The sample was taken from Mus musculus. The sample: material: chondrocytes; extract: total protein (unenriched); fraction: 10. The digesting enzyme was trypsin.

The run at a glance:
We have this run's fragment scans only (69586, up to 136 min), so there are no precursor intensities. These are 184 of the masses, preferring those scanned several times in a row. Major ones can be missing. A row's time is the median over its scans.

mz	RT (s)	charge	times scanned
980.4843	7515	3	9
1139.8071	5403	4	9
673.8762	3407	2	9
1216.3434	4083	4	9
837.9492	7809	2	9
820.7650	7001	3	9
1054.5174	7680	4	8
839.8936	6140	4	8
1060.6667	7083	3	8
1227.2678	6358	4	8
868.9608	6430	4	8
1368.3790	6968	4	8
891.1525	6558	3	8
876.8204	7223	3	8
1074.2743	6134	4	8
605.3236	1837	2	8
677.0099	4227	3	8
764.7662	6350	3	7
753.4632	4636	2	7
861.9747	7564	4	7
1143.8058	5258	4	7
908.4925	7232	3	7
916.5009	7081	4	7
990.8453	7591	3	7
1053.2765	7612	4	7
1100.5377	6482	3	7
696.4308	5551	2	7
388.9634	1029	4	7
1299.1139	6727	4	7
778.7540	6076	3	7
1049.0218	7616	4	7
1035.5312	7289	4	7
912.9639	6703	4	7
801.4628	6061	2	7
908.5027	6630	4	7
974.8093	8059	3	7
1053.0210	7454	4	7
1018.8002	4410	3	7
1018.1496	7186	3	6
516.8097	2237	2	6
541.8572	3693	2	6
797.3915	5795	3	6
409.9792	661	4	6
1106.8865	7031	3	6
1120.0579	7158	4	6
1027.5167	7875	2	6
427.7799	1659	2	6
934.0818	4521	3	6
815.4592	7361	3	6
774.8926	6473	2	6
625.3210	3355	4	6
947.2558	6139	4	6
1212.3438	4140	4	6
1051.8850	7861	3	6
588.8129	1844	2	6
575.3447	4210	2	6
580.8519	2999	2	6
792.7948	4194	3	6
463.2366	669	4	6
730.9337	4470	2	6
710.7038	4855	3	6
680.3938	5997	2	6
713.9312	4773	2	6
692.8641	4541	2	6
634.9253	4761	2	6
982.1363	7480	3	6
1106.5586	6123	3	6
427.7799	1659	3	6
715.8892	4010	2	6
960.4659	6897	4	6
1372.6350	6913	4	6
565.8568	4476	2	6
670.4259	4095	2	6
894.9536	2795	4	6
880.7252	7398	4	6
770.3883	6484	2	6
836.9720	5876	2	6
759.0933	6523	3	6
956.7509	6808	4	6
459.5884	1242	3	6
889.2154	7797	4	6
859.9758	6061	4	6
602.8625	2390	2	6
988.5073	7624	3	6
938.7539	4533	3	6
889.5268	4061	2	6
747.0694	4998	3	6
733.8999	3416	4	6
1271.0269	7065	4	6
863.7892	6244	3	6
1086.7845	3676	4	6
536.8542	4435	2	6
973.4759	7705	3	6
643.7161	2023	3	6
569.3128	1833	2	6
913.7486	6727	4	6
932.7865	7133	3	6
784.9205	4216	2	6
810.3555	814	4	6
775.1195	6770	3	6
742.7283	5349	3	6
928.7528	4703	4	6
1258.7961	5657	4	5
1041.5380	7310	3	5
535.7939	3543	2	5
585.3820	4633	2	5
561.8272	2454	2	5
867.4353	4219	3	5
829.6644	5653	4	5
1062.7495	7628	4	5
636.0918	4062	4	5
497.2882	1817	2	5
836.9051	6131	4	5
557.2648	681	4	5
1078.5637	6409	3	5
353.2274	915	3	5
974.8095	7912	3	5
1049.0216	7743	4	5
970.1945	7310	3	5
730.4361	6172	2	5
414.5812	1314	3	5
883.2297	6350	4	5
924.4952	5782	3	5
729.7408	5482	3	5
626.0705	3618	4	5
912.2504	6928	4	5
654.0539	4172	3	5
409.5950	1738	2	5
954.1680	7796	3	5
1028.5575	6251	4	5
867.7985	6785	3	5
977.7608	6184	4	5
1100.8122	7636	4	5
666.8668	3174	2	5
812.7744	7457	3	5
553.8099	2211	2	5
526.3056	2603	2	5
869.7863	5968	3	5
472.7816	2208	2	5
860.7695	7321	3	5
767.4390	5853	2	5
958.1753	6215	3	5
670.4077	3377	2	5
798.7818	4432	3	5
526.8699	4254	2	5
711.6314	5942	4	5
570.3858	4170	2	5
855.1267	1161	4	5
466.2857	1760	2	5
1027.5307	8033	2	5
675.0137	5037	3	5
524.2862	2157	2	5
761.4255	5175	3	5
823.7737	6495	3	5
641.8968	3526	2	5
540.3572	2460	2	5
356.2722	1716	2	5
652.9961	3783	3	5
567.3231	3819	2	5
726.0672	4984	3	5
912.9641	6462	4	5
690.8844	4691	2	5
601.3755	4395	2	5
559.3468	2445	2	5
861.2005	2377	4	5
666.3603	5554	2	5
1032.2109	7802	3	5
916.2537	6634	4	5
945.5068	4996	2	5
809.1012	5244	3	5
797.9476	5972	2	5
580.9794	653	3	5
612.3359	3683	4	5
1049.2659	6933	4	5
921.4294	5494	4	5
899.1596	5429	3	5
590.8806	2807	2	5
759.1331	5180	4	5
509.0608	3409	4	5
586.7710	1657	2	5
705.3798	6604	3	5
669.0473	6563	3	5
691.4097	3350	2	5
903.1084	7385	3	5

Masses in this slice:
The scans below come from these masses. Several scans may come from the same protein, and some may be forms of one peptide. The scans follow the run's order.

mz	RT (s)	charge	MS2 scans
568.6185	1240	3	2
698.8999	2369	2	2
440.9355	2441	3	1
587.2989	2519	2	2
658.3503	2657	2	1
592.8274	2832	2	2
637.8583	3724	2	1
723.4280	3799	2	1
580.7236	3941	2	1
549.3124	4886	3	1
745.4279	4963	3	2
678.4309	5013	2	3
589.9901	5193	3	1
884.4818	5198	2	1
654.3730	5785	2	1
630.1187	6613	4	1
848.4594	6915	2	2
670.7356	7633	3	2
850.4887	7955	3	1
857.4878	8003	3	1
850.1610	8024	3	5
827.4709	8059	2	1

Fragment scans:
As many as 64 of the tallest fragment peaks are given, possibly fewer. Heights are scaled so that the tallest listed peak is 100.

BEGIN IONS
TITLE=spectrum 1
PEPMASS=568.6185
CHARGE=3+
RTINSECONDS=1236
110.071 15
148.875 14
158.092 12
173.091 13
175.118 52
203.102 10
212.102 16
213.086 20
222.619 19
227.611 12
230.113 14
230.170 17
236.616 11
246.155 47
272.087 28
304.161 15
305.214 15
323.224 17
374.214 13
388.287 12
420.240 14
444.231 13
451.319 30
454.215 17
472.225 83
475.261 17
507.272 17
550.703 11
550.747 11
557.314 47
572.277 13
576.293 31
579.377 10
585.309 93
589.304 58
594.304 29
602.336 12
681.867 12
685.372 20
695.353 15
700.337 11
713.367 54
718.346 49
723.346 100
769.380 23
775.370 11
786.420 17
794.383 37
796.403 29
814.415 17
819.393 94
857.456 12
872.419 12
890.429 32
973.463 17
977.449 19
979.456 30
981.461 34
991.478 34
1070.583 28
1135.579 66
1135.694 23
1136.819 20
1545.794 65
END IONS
Peptide call: RNNSLQTATENTQAR - 0.99
Source protein: FK506-binding protein 15 (Fkbp15, Q6P9Q6)
Assigned peaks:
* 158.092 = y1-NH3
* 173.091 = int. TA
* 175.118 = y1
* 212.102 = int. QT-H2O
* 227.611 = b4-H2O 2+
* 230.113 = int. QT
* 236.616 = b4 2+
* 246.155 = y2
* 374.214 = y3
* 444.231 = a4
* 454.215 = b4-H2O
* 472.225 = b4
* 475.261 = y4
* 557.314 = a5
* 572.277 = y5-NH3
* 585.309 = b5
* 589.304 = y5
* 685.372 = a6
* 695.353 = b6-H2O
* 700.337 = y6-H2O
* 713.367 = b6
* 718.346 = y6
* 786.420 = a7
* 796.403 = b7-H2O
* 814.415 = b7
* 819.393 = y7
* 872.419 = y8-H2O
* 890.429 = y8
* 973.463 = y9-H2O
* 991.478 = y9

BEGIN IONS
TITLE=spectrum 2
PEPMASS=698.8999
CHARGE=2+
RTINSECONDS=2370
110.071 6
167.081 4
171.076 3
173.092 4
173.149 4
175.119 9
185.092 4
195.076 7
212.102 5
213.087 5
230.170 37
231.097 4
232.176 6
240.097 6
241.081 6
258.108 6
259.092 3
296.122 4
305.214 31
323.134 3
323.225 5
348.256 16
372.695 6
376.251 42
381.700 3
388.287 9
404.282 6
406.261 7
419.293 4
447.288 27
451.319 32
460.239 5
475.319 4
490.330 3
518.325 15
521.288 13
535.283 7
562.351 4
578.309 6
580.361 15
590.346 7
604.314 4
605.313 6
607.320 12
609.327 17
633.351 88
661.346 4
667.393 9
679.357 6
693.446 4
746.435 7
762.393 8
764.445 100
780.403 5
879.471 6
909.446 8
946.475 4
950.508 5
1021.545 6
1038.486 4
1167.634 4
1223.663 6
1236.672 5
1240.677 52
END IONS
Peptide call: (tmtpro)-AAADPSEK(tmtpro) - 0.99
Source protein: FK506-binding protein 15 (Fkbp15, Q6P9Q6)
Assigned peaks:
* 167.081 = int. PS-H2O
* 185.092 = int. PS
* 213.087 = int. DP
* 258.108 = int. AAD
* 305.214 = intact tag
* 348.256 = a1
* 376.251 = b1
* 419.293 = a2
* 447.288 = b2
* 451.319 = y1
* 490.330 = a3
* 518.325 = b3
* 562.351 = y2-H2O
* 580.361 = y2
* 633.351 = b4
* 667.393 = y3
* 746.435 = y4-H2O
* 764.445 = y4
* 879.471 = y5
* 946.475 = b7
* 950.508 = y6
* 1021.545 = y7

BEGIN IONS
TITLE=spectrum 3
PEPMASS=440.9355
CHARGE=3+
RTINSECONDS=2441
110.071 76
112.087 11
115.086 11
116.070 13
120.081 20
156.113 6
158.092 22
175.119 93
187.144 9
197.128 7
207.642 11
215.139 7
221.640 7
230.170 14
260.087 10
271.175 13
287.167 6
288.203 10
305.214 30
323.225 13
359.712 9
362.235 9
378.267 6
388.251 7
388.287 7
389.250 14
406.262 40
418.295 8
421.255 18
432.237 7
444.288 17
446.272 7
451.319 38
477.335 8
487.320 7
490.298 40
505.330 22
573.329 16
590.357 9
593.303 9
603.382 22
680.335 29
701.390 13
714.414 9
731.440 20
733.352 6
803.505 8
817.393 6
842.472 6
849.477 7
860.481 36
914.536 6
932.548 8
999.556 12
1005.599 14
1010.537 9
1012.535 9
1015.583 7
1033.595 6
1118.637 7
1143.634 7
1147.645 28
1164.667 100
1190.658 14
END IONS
Peptide call: (tmtpro)-REQITTLR - 0.99
Source protein: Protein bicaudal D homolog 2 (Bicd2, Q921C5)
Assigned peaks:
* 112.087 = imm(R-NH3)
* 158.092 = y1-NH3
* 175.119 = y1
* 271.175 = y2-NH3
* 287.167 = b2-NH3 2+
* 288.203 = y2
* 305.214 = intact tag
* 359.712 = b3 2+
* 389.250 = y3
* 490.298 = y4
* 573.329 = b2-NH3
* 590.357 = b2
* 603.382 = y5
* 701.390 = b3-NH3
* 714.414 = y6-NH3
* 731.440 = y6
* 842.472 = y7-H2O
* 860.481 = y7
* 914.536 = b5-H2O
* 932.548 = b5
* 1005.599 = a6
* 1015.583 = b6-H2O
* 1033.595 = b6
Likely also present: (tmtpro)-TVHSGDFVR (3+, m/z 441.24): y3 421.255, b2 505.330, y5 593.303, y6 680.335, y7 817.393

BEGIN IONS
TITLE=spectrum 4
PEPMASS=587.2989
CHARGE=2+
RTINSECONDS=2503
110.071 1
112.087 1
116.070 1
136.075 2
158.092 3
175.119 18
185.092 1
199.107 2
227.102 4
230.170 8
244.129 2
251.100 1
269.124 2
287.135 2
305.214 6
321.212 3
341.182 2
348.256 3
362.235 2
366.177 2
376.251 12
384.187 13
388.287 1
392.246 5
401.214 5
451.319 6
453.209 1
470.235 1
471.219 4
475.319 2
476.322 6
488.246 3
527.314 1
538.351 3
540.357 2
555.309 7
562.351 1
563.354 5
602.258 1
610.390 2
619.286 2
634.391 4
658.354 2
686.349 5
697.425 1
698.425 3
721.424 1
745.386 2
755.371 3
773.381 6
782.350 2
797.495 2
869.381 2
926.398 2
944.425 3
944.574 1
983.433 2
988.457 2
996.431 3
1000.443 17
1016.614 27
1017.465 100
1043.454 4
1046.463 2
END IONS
Peptide call: (tmtpro)-SYMSPER - 0.99
Source protein: Dual specificity mitogen-activated protein kinase kinase 1 (Map2k1, P31938) (or a close relative)
Assigned peaks:
* 112.087 = imm(R-NH3)
* 136.075 = imm(Y)
* 158.092 = y1-NH3
* 175.119 = y1
* 287.135 = y2-NH3
* 305.214 = intact tag
* 384.187 = y3-NH3
* 392.246 = b1
* 401.214 = y3
* 470.235 = y4-H2O
* 471.219 = y4-NH3
* 488.246 = y4
* 527.314 = a2
* 555.309 = b2
* 602.258 = y5-NH3
* 619.286 = y5
* 658.354 = a3
* 686.349 = b3
* 745.386 = a4
* 755.371 = b4-H2O
* 773.381 = b4
* 782.350 = y6

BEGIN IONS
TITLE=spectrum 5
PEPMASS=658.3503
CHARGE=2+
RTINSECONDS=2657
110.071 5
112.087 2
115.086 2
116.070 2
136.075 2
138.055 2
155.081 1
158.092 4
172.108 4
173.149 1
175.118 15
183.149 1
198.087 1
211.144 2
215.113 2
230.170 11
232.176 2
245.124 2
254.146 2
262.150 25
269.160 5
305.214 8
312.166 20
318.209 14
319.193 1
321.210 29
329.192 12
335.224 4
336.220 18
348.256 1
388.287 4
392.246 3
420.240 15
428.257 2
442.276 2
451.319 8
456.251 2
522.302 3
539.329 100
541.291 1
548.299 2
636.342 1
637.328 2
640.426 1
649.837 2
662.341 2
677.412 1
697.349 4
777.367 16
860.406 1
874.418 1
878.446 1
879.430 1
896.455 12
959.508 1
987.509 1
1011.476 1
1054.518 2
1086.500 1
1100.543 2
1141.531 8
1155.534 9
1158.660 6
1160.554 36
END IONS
Peptide call: (tmtpro)-N(deam)QNDPLPGR - 0.99
Source protein: Cold shock domain-containing protein E1 (Csde1, Q91W50)
Assigned peaks:
* 112.087 = imm(R-NH3)
* 155.081 = int. PG
* 158.092 = y1-NH3
* 175.118 = y1
* 183.149 = int. PL-CO
* 211.144 = int. PL
* 215.113 = y2-NH3
* 305.214 = intact tag
* 312.166 = y3-NH3
* 329.192 = y3
* 392.246 = a1
* 420.240 = b1
* 442.276 = y4
* 522.302 = y5-NH3
* 539.329 = y5
* 548.299 = b2
* 636.342 = y6-H2O
* 637.328 = y6-NH3
* 649.837 = parent-NH3 2+
* 662.341 = b3
* 777.367 = b4
* 874.418 = b5
* 878.446 = y8-H2O
* 879.430 = y8-NH3
* 896.455 = y8
* 959.508 = a6
* 987.509 = b6

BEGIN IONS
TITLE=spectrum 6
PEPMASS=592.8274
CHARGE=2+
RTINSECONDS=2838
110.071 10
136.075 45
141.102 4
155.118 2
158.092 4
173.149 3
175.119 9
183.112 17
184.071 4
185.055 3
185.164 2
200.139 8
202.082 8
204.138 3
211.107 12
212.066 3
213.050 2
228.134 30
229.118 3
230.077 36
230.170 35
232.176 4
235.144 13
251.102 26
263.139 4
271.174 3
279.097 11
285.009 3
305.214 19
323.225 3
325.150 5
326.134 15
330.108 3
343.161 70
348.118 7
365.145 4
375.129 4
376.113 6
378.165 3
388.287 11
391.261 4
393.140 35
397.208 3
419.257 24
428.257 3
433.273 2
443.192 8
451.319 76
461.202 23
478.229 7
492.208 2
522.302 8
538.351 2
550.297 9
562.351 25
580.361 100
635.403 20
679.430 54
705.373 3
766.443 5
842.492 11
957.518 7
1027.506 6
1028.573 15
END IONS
Peptide call: INDYVEK(tmtpro) - 0.98
Source protein: Alpha-1-antiproteinase (SERPINA1, P34955, Bos taurus), a common contaminant
Assigned peaks:
* 136.075 = imm(Y)
* 200.139 = a2
* 202.082 = int. ND-CO
* 211.107 = b2-NH3
* 228.134 = b2
* 229.118 = int. VE
* 230.077 = int. ND
* 235.144 = int. YV-CO
* 251.102 = int. DY-CO
* 263.139 = int. YV
* 279.097 = int. DY
* 305.214 = intact tag
* 325.150 = b3-H2O
* 326.134 = b3-NH3
* 343.161 = b3
* 378.165 = int. DYV
* 393.140 = int. NDY
* 451.319 = y1
* 492.208 = int. NDYV
* 562.351 = y2-H2O
* 580.361 = y2
* 679.430 = y3
* 842.492 = y4
* 957.518 = y5

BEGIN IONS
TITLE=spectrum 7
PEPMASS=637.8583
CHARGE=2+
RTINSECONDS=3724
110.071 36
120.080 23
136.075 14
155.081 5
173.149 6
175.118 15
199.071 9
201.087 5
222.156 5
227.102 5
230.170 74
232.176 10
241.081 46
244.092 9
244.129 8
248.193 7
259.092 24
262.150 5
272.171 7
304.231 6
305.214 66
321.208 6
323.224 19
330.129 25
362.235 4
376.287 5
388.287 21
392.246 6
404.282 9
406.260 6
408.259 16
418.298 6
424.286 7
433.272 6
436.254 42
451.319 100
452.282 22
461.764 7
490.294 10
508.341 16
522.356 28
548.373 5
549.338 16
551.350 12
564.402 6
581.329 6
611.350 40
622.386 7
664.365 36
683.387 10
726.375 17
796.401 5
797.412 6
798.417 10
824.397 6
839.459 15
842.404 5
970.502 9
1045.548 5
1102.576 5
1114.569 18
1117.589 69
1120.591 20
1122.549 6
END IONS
Peptide call: unidentified

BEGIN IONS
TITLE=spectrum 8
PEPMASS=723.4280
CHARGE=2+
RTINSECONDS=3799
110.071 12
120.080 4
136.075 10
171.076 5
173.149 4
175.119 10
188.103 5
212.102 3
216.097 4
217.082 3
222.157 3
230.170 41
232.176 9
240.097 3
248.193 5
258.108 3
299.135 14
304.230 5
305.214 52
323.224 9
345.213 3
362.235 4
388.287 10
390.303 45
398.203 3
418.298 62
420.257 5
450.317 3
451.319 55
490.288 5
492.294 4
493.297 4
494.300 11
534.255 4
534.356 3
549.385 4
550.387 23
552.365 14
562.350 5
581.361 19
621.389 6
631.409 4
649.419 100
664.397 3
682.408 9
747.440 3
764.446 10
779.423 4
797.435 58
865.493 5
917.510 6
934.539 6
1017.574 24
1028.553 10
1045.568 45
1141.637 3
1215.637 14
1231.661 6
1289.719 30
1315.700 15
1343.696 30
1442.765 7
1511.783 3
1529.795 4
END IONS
Peptide call: (tmtpro)-IYTDPTK(tmtpro) - 0.99
Source protein: General transcription factor 3C polypeptide 5 (Gtf3c5, Q8R2T8)
Assigned peaks:
* 136.075 = imm(Y)
* 217.082 = int. TD
* 305.214 = intact tag
* 390.303 = a1
* 418.298 = b1
* 451.319 = y1
* 534.356 = y2-H2O
* 552.365 = y2
* 581.361 = b2
* 631.409 = y3-H2O
* 649.419 = y3
* 664.397 = b3-H2O
* 682.408 = b3
* 764.446 = y4
* 779.423 = b4-H2O
* 797.435 = b4
* 865.493 = y5
* 1028.553 = y6

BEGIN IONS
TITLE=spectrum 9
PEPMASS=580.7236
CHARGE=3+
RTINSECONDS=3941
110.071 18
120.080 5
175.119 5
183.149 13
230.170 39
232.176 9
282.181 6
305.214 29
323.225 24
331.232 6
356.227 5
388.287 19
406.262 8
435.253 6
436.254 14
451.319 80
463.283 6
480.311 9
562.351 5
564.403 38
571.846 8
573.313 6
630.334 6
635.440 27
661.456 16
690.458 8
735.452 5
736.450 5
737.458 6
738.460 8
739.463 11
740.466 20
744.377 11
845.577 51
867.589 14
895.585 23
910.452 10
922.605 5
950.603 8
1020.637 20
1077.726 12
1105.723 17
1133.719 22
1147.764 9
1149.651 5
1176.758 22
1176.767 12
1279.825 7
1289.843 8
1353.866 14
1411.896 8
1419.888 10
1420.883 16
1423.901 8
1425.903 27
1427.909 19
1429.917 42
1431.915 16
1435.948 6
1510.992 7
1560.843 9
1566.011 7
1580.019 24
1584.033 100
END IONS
Peptide call: (tmtpro)-TGK(tmtpro)PIAIK(tmtpro) - 0.99
Source protein: Cold shock domain-containing protein E1 (Csde1, Q91W50)
Assigned peaks:
* 282.181 = int. PIA
* 305.214 = intact tag
* 406.262 = b1
* 451.319 = y1
* 463.283 = b2
* 564.403 = y2
* 635.440 = y3
* 845.577 = y5
* 867.589 = a3
* 895.585 = b3
* 1077.726 = a5
* 1105.723 = b5
* 1176.758 = b6
* 1289.843 = b7

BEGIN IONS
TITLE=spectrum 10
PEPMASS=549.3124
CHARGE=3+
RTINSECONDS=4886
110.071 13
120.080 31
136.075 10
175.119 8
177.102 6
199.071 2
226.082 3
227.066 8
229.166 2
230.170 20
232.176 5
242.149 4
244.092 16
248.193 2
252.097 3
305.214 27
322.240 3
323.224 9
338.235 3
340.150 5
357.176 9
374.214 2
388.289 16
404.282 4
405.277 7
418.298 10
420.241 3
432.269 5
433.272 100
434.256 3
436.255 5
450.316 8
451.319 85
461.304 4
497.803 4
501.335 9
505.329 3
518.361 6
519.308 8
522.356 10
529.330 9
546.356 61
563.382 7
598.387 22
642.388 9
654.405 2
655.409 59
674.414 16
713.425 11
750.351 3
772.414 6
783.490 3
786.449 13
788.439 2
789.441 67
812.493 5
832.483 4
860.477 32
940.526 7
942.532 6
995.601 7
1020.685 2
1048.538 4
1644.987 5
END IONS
Peptide call: (tmtpro)-QIQDAMGFK(tmtpro) - 0.99
Source protein: Plasminogen activator inhibitor 1 (Serpine1, P22777)
Assigned peaks:
* 120.080 = imm(F)
* 242.149 = int. IQ
* 244.092 = int. QD
* 305.214 = intact tag
* 357.176 = int. IQD
* 405.277 = a1
* 433.272 = b1
* 451.319 = y1
* 518.361 = a2
* 529.330 = b2-NH3
* 546.356 = b2
* 598.387 = y2
* 655.409 = y3
* 674.414 = b3
* 772.414 = b4-NH3
* 786.449 = y4
* 789.441 = b4
* 832.483 = a5
* 860.477 = b5
* 1048.538 = b7

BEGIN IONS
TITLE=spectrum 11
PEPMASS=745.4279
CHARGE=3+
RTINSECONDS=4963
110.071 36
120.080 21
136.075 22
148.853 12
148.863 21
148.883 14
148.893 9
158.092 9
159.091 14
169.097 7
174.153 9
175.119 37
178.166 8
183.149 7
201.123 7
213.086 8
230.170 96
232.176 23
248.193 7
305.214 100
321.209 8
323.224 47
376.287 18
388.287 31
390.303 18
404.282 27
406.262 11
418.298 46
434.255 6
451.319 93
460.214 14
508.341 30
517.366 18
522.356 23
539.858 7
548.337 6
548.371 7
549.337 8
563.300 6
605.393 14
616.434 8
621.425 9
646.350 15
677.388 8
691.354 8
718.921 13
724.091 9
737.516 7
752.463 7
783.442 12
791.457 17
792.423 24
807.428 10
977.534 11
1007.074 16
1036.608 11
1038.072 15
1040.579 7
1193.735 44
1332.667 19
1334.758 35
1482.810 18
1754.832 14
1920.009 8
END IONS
Peptide call: (tmtpro)-LMQDK(tmtpro)EEMIGK(tmtpro) - 0.99
Source protein: PRKC apoptosis WT1 regulator protein (Pawr, Q925B0)
Assigned peaks:
* 305.214 = intact tag
* 390.303 = a1
* 418.298 = b1
* 451.319 = y1
* 508.341 = y2
* 549.337 = b2
* 621.425 = y3
* 752.463 = y4
* 792.423 = b4
* 807.428 = b8 2+
* 1482.810 = b7

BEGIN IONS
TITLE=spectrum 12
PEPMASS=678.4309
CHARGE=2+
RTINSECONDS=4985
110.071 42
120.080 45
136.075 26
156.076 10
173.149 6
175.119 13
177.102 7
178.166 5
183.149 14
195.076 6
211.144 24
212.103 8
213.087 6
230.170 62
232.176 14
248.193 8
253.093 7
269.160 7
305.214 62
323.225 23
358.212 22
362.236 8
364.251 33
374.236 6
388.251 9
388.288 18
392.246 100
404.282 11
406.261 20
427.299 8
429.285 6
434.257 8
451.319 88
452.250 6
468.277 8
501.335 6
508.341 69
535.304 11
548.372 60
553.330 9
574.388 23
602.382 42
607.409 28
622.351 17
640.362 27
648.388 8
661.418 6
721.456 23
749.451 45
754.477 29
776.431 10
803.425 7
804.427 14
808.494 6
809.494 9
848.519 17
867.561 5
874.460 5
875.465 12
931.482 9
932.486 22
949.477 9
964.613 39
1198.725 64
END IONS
Peptide call: (tmtpro)-SPLFVGK(tmtpro) - 0.95
Source protein: Alpha-1-antiproteinase (SERPINA1, P34955, Bos taurus) (or a close relative), a common contaminant
Assigned peaks:
* 120.080 = imm(F)
* 183.149 = int. PL-CO
* 211.144 = int. PL
* 305.214 = intact tag
* 358.212 = int. PLF
* 364.251 = a1
* 392.246 = b1
* 451.319 = y1
* 508.341 = y2
* 574.388 = a3
* 602.382 = b3
* 607.409 = y3
* 721.456 = a4
* 749.451 = b4
* 754.477 = y4
* 848.519 = b5
* 867.561 = y5
* 964.613 = y6
Likely also present: (tmtpro)-TFSYAGFEM(ox)QPK(tmtpro) (3+, m/z 677.36): y2 548.372, b2 553.330, b3 640.362, b4 803.425, b5 874.460, b6 931.482

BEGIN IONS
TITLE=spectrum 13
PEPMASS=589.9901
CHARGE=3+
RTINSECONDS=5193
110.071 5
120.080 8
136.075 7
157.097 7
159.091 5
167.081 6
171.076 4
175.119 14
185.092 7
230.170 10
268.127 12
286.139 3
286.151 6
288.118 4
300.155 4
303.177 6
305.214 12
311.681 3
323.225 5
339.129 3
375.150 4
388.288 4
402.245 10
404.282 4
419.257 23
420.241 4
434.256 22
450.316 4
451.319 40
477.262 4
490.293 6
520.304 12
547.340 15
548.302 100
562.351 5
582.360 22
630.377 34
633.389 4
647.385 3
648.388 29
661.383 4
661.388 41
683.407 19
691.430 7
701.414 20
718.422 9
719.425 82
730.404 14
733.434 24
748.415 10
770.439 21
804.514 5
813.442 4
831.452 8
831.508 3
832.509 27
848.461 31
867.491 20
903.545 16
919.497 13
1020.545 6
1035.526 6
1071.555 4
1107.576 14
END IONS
Peptide call: (tmtpro)-NEISTADAIFVQR - 0.99
Source protein: Plasminogen activator inhibitor 1 (Serpine1, P22777)
Assigned peaks:
* 120.080 = imm(F)
* 175.119 = y1
* 286.151 = y2-NH3
* 288.118 = int. TAD
* 300.155 = int. DAI
* 303.177 = y2
* 305.214 = intact tag
* 375.150 = int. STAD
* 402.245 = y3
* 419.257 = b1
* 520.304 = a2
* 548.302 = b2
* 633.389 = a3
* 661.383 = b3
* 730.404 = b4-H2O
* 733.434 = y6
* 748.415 = b4
* 831.452 = b5-H2O
* 848.461 = y7
* 919.497 = y8
* 1020.545 = y9
* 1035.526 = b7
* 1107.576 = y10
Likely also present: (tmtpro)-EITALAPSTMK(tmtpro) (3+, m/z 590.68): y1 451.319, b2 547.340, y2 582.360, b3 648.388, y3 683.407, b4 719.425, y4 770.439, b5 832.509, y5 867.491, b6 903.545

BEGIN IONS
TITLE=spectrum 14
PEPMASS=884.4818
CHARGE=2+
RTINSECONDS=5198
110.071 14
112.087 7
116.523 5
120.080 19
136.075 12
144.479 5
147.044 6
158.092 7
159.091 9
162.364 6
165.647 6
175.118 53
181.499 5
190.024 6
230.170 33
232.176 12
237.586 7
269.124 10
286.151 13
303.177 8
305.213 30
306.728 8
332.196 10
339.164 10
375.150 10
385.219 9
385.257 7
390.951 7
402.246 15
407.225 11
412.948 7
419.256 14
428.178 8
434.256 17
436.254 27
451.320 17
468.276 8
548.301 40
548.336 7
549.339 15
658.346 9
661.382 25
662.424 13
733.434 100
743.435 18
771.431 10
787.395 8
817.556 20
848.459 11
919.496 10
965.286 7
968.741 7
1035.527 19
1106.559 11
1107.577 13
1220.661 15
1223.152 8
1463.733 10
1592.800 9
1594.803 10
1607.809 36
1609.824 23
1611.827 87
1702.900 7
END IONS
The same neutral mass as scan 13, in a different charge state and at about the same time. The peaks in common include that scan's b7, y1, y2, y3, y6, y7, y8 and y10.
Peptide call: (tmtpro)-NEISTADAIFVQR - 0.99
Source protein: Plasminogen activator inhibitor 1 (Serpine1, P22777)
Assigned peaks:
* 112.087 = imm(R-NH3)
* 120.080 = imm(F)
* 158.092 = y1-NH3
* 175.118 = y1
* 286.151 = y2-NH3
* 303.177 = y2
* 305.213 = intact tag
* 332.196 = int. AIF
* 375.150 = int. STAD
* 385.219 = y3-NH3
* 402.246 = y3
* 419.256 = b1
* 548.301 = b2
* 661.382 = b3
* 733.434 = y6
* 848.459 = y7
* 919.496 = y8
* 1035.527 = b7
* 1106.559 = b8
* 1107.577 = y10
* 1220.661 = y11

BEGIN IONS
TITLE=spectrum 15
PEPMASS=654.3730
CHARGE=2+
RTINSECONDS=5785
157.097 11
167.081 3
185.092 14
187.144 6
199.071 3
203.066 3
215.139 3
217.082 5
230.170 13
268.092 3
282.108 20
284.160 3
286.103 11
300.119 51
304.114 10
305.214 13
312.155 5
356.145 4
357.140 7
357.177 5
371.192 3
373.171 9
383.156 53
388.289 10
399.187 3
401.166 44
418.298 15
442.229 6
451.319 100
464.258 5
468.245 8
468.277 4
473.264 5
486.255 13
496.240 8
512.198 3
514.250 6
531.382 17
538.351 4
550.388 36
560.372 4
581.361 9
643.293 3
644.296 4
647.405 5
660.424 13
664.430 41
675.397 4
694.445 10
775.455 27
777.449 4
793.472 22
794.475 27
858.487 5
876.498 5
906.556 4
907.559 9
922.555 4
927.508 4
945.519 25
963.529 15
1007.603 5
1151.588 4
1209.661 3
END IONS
Peptide call: (tmtpro)-LLEDTSIAAA - 0.99
Source protein: Trafficking protein particle complex subunit 11 (Trappc11, B2RXC1)
Assigned peaks:
* 305.214 = intact tag
* 418.298 = b1
* 531.382 = b2
* 660.424 = b3
* 775.455 = b4
* 858.487 = b5-H2O
* 876.498 = b5
* 945.519 = b6-H2O
* 963.529 = b6

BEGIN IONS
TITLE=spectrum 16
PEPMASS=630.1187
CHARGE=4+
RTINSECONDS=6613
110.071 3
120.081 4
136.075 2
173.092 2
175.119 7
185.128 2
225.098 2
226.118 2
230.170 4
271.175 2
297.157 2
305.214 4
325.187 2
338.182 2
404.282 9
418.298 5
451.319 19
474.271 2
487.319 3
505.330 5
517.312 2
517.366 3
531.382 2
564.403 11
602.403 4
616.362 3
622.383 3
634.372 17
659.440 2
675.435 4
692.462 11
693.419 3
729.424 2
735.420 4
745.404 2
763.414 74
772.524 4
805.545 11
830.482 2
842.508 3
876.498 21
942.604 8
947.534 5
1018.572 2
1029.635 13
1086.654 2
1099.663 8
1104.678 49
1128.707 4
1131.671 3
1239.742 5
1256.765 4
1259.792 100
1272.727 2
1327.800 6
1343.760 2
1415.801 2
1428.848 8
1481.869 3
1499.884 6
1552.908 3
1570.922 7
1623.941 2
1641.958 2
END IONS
Peptide call: (tmtpro)-VTEELAAATAQVSHLQLK(tmtpro) - 0.99
Source protein: FK506-binding protein 15 (Fkbp15, Q6P9Q6)
Assigned peaks:
* 110.071 = imm(H)
* 173.092 = int. AT
* 185.128 = int. LA
* 225.098 = int. SH
* 305.214 = intact tag
* 338.182 = int. SHL
* 404.282 = b1
* 451.319 = y1
* 487.319 = b2-H2O
* 505.330 = b2
* 564.403 = y2
* 616.362 = b3-H2O
* 634.372 = b3
* 675.435 = y3-NH3
* 692.462 = y3
* 735.420 = a4
* 745.404 = b4-H2O
* 763.414 = b4
* 805.545 = y4
* 876.498 = b5
* 942.604 = y5
* 947.534 = b6
* 1018.572 = b7
* 1029.635 = y6
* 1128.707 = y7
* 1239.742 = y8-NH3
* 1256.765 = y8
* 1327.800 = y9
* 1428.848 = y10
* 1481.869 = y11-H2O
* 1499.884 = y11
* 1552.908 = y12-H2O
* 1570.922 = y12
* 1623.941 = y13-H2O
* 1641.958 = y13

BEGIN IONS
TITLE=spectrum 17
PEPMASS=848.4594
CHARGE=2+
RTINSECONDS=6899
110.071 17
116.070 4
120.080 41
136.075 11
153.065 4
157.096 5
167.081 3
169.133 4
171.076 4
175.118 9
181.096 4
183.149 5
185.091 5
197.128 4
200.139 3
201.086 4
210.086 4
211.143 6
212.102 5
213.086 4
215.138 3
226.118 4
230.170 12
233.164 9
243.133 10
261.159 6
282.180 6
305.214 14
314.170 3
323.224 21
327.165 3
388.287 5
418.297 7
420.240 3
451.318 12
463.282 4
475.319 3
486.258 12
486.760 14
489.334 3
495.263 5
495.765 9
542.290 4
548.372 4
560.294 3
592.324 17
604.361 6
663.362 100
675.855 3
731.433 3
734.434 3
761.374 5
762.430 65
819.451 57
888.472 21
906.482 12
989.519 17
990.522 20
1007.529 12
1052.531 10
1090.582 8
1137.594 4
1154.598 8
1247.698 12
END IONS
Peptide call: (tmtpro)-GTEAVGSTFLEAIP - 0.99
Source protein: Alpha-1-antiproteinase (SERPINA1, P34955, Bos taurus), a common contaminant
Assigned peaks:
* 116.070 = y1
* 120.080 = imm(F)
* 157.096 = int. VG
* 201.086 = int. EA
* 211.143 = y2-H2O
* 215.138 = int. LE-CO
* 233.164 = int. FL-CO
* 243.133 = int. LE
* 261.159 = int. FL
* 282.180 = y3-H2O
* 305.214 = intact tag
* 314.170 = int. LEA
* 463.282 = b2
* 592.324 = b3
* 663.362 = b4
* 734.434 = a5
* 762.430 = b5
* 819.451 = b6
* 888.472 = b7-H2O
* 906.482 = b7
* 989.519 = b8-H2O
* 990.522 = b8-H2O M+1
* 1007.529 = b8
* 1154.598 = b9

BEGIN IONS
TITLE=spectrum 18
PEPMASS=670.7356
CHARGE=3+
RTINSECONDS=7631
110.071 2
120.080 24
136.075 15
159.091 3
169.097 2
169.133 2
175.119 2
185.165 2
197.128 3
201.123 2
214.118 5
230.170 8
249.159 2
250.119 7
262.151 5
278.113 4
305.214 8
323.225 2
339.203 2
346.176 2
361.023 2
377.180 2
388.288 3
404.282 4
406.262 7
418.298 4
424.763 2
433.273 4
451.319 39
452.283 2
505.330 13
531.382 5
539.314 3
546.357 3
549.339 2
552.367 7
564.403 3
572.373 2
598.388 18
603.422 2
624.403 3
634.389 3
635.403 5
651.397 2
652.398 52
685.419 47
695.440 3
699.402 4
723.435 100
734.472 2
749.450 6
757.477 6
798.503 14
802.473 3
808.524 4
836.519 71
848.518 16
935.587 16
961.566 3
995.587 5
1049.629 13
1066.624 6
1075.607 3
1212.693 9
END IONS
Peptide call: (tmtpro)-TVFALVNYISFK(tmtpro) - 0.99
Source protein: Alpha-1-antiproteinase (SERPINA1, P34955, Bos taurus), a common contaminant
Assigned peaks:
* 120.080 = imm(F)
* 136.075 = imm(Y)
* 201.123 = int. IS
* 214.118 = int. VN
* 250.119 = int. NY-CO
* 278.113 = int. NY
* 305.214 = intact tag
* 377.180 = int. VNY
* 406.262 = b1
* 451.319 = y1
* 505.330 = b2
* 598.388 = y2
* 624.403 = a3
* 634.389 = b3-H2O
* 652.398 = b3
* 685.419 = y3
* 695.440 = a4
* 723.435 = b4
* 798.503 = y4
* 808.524 = a5
* 836.519 = b5
* 935.587 = b6
* 961.566 = y5
* 1049.629 = b7
* 1075.607 = y6
* 1212.693 = b8

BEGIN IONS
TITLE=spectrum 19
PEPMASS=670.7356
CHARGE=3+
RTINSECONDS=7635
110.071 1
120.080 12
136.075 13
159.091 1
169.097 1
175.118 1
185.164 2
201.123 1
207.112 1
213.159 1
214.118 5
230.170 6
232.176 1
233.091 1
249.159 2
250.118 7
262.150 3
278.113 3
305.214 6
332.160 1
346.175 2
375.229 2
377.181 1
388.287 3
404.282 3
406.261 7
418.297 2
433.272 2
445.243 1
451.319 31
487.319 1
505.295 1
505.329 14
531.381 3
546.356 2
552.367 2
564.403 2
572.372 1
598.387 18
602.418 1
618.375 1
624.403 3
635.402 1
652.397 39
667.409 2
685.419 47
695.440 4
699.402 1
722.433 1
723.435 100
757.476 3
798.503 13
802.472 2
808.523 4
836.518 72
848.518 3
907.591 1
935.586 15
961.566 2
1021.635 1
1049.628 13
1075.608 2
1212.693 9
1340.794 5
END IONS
Same precursor as scan 18 and at about the same time. The peaks in common include that scan's b7, b8, y1, y2, y3, y4, y5 and y6.
Peptide call: (tmtpro)-TVFALVNYISFK(tmtpro) - 0.99
Source protein: Alpha-1-antiproteinase (SERPINA1, P34955, Bos taurus), a common contaminant
Assigned peaks:
* 120.080 = imm(F)
* 136.075 = imm(Y)
* 185.164 = int. LV-CO
* 201.123 = int. IS
* 213.159 = int. LV
* 214.118 = int. VN
* 250.118 = int. NY-CO
* 278.113 = int. NY
* 305.214 = intact tag
* 377.181 = int. VNY
* 406.261 = b1
* 451.319 = y1
* 487.319 = b2-H2O
* 505.329 = b2
* 598.387 = y2
* 624.403 = a3
* 652.397 = b3
* 667.409 = y3-H2O
* 685.419 = y3
* 695.440 = a4
* 723.435 = b4
* 798.503 = y4
* 808.523 = a5
* 836.518 = b5
* 907.591 = a6
* 935.586 = b6
* 961.566 = y5
* 1021.635 = a7
* 1049.628 = b7
* 1075.608 = y6
* 1212.693 = b8
* 1340.794 = y9-H2O

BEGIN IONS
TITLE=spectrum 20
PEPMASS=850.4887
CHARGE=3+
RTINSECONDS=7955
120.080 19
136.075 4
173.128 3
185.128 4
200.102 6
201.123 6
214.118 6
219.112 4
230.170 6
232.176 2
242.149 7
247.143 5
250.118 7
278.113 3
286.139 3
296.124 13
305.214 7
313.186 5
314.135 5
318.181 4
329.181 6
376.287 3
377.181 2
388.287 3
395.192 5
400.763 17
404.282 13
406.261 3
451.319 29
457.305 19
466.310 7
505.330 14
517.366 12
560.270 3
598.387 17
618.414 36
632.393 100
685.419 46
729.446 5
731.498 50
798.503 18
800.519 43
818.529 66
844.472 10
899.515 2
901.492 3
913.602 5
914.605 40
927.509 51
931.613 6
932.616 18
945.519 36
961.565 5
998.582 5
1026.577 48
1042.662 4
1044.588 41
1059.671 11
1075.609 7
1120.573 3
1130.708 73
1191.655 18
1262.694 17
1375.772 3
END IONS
Relative to scan 18, the neutral mass is about 539.26 Da heavier. The peaks in common include scan 18's y1, y2, y3, y4, y5 and y6. Shifted by that mass: that scan's b1 to 945.519 (b6 here), b2 to 1044.588 (b7 here), b3 to 1191.655 (b8 here), b4 to 1262.694 (b9 here), b5 to 1375.772 (b10 here).
Peptide call: (tmtpro)-VLDPN(deam)TVFALVNYISFK(tmtpro) - 0.99
Source protein: Alpha-1-antiproteinase (SERPINA1, P34955, Bos taurus), a common contaminant
Assigned peaks:
* 120.080 = imm(F)
* 136.075 = imm(Y)
* 173.128 = int. TV-CO
* 185.128 = int. AL
* 201.123 = int. TV
* 214.118 = int. VN
* 219.112 = int. FA
* 247.143 = int. VF
* 250.118 = int. NY-CO
* 278.113 = int. NY
* 296.124 = int. PN(deam)T-H2O
* 305.214 = intact tag
* 314.135 = int. PN(deam)T
* 318.181 = int. VFA
* 376.287 = a1
* 377.181 = int. VNY
* 404.282 = b1
* 451.319 = y1
* 517.366 = b2
* 560.270 = int. PN(deam)TVF
* 598.387 = y2
* 632.393 = b3
* 685.419 = y3
* 729.446 = b4
* 798.503 = y4
* 844.472 = b5
* 927.509 = b6-H2O
* 945.519 = b6
* 961.565 = y5
* 1026.577 = b7-H2O
* 1044.588 = b7
* 1075.609 = y6
* 1191.655 = b8
* 1262.694 = b9
* 1375.772 = b10

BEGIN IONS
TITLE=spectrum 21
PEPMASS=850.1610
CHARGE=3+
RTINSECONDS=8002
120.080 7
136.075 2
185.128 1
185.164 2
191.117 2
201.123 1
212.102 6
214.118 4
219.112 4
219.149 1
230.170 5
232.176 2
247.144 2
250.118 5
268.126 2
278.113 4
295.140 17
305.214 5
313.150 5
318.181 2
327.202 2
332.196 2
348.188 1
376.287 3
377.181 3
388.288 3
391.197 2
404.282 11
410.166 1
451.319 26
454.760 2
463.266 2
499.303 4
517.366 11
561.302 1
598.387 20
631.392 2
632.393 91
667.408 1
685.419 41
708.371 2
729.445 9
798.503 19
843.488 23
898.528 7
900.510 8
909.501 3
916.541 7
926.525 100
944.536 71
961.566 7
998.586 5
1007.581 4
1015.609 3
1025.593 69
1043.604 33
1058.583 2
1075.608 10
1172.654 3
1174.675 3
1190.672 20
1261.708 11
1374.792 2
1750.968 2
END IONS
Against scan 20, the neutral mass is about 0.98 Da lighter. Shared peaks include scan 20's b3, b4, y1, y2, y3, y4, y5 and y6. Moved by the same mass: that scan's b5 to 843.488, b6 to 944.536, b7 to 1043.604, b8 to 1190.672, b9 to 1261.708.
Peptide call: (tmtpro)-VLDPNTVFALVNYISFK(tmtpro) - 0.99
Source protein: Alpha-1-antiproteinase (SERPINA1, P34955, Bos taurus), a common contaminant
Assigned peaks:
* 120.080 = imm(F)
* 136.075 = imm(Y)
* 185.128 = int. AL
* 191.117 = int. FA-CO
* 201.123 = int. TV
* 212.102 = int. PN
* 214.118 = int. VN
* 219.112 = int. FA
* 219.149 = int. VF-CO
* 247.144 = int. VF
* 250.118 = int. NY-CO
* 278.113 = int. NY
* 295.140 = int. PNT-H2O
* 305.214 = intact tag
* 313.150 = int. PNT
* 318.181 = int. VFA
* 327.202 = int. LVN
* 332.196 = int. FAL
* 376.287 = a1
* 377.181 = int. VNY
* 391.197 = int. NYI
* 404.282 = b1
* 451.319 = y1
* 517.366 = b2
* 598.387 = y2
* 632.393 = b3
* 667.408 = y3-H2O
* 685.419 = y3
* 729.445 = b4
* 798.503 = y4
* 843.488 = b5
* 916.541 = a6
* 926.525 = b6-H2O
* 944.536 = b6
* 961.566 = y5
* 1015.609 = a7
* 1025.593 = b7-H2O
* 1043.604 = b7
* 1058.583 = y6-NH3
* 1075.608 = y6
* 1172.654 = b8-H2O
* 1174.675 = y7
* 1190.672 = b8
* 1261.708 = b9
* 1374.792 = b10
* 1750.968 = b13

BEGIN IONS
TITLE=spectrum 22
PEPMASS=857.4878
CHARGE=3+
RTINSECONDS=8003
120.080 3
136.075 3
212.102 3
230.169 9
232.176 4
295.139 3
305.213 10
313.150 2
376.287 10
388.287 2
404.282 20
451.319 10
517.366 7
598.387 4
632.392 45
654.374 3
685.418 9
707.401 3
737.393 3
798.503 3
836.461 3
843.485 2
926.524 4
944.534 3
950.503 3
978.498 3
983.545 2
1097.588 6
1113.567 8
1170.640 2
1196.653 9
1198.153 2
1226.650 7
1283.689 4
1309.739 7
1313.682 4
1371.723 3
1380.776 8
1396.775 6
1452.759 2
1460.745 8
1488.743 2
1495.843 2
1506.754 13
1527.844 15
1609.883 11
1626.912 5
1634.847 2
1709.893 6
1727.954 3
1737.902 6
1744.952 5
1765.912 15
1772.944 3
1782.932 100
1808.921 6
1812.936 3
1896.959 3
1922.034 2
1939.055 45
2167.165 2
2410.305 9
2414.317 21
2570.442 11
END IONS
Peptide call: unidentified

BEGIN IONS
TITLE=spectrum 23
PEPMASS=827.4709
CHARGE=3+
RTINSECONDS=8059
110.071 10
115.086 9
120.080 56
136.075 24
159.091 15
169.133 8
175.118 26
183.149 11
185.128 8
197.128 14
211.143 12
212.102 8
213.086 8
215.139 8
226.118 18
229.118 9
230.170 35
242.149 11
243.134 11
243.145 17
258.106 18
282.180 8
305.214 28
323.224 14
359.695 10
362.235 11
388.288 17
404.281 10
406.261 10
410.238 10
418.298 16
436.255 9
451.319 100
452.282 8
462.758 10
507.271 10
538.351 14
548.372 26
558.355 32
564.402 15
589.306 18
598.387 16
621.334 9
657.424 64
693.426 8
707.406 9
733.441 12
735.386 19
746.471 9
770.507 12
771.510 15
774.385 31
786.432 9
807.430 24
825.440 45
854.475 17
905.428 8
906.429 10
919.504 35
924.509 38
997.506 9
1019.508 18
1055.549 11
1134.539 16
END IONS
Peptide call: unidentified

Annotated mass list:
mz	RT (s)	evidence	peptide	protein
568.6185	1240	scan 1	RNNSLQTATENTQAR	Fkbp15
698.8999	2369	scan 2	(tmtpro)-AAADPSEK(tmtpro)	Fkbp15
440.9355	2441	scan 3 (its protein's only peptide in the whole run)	(tmtpro)-REQITTLR	Bicd2 (rests on one peptide)
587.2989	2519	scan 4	(tmtpro)-SYMSPER	Map2k1 (or a close relative)
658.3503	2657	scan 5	(tmtpro)-N(deam)QNDPLPGR	Csde1
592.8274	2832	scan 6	INDYVEK(tmtpro)	SERPINA1 of Bos taurus, a contaminant
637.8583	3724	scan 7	unassigned	-
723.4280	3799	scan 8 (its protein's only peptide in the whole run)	(tmtpro)-IYTDPTK(tmtpro)	Gtf3c5 (rests on one peptide)
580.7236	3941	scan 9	(tmtpro)-TGK(tmtpro)PIAIK(tmtpro)	Csde1
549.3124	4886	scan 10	(tmtpro)-QIQDAMGFK(tmtpro)	Serpine1
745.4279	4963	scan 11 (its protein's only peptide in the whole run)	(tmtpro)-LMQDK(tmtpro)EEMIGK(tmtpro)	Pawr (rests on one peptide)
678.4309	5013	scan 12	(tmtpro)-SPLFVGK(tmtpro)	SERPINA1 of Bos taurus (or a close relative), a contaminant
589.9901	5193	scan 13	(tmtpro)-NEISTADAIFVQR	Serpine1
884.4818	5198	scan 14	(tmtpro)-NEISTADAIFVQR	Serpine1
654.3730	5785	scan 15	(tmtpro)-LLEDTSIAAA	Trappc11
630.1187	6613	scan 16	(tmtpro)-VTEELAAATAQVSHLQLK(tmtpro)	Fkbp15
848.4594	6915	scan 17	(tmtpro)-GTEAVGSTFLEAIP	SERPINA1 of Bos taurus, a contaminant
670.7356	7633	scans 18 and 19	(tmtpro)-TVFALVNYISFK(tmtpro)	SERPINA1 of Bos taurus, a contaminant
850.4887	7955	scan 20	(tmtpro)-VLDPN(deam)TVFALVNYISFK(tmtpro)	SERPINA1 of Bos taurus, a contaminant
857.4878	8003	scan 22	unassigned	-
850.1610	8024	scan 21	(tmtpro)-VLDPNTVFALVNYISFK(tmtpro)	SERPINA1 of Bos taurus, a contaminant
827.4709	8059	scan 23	unassigned	-

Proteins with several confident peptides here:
- Scans 1, 2 and 16: 3 peptides of FK506-binding protein 15 (Fkbp15, Q6P9Q6). These scans cover residues 614-628, 639-656 and 875-882 of its 1216 residues.
- Scans 5 and 9: 2 peptides of Cold shock domain-containing protein E1 (Csde1, Q91W50). These scans cover residues 79-86 and 278-286 of its 798 residues.
- Scans 6, 12, 17, 18, 19, 20 and 21: 5 peptides of Alpha-1-antiproteinase (SERPINA1, P34955, Bos taurus), a common contaminant. These scans cover residues 179-185, 197-213, 366-379 and 403-409 of its 416 residues. 1 of the peptides could also come from a close relative.
- Scans 10, 13 and 14: 2 peptides of Plasminogen activator inhibitor 1 (Serpine1, P22777). These scans cover residues 80-88 and 112-124 of its 402 residues.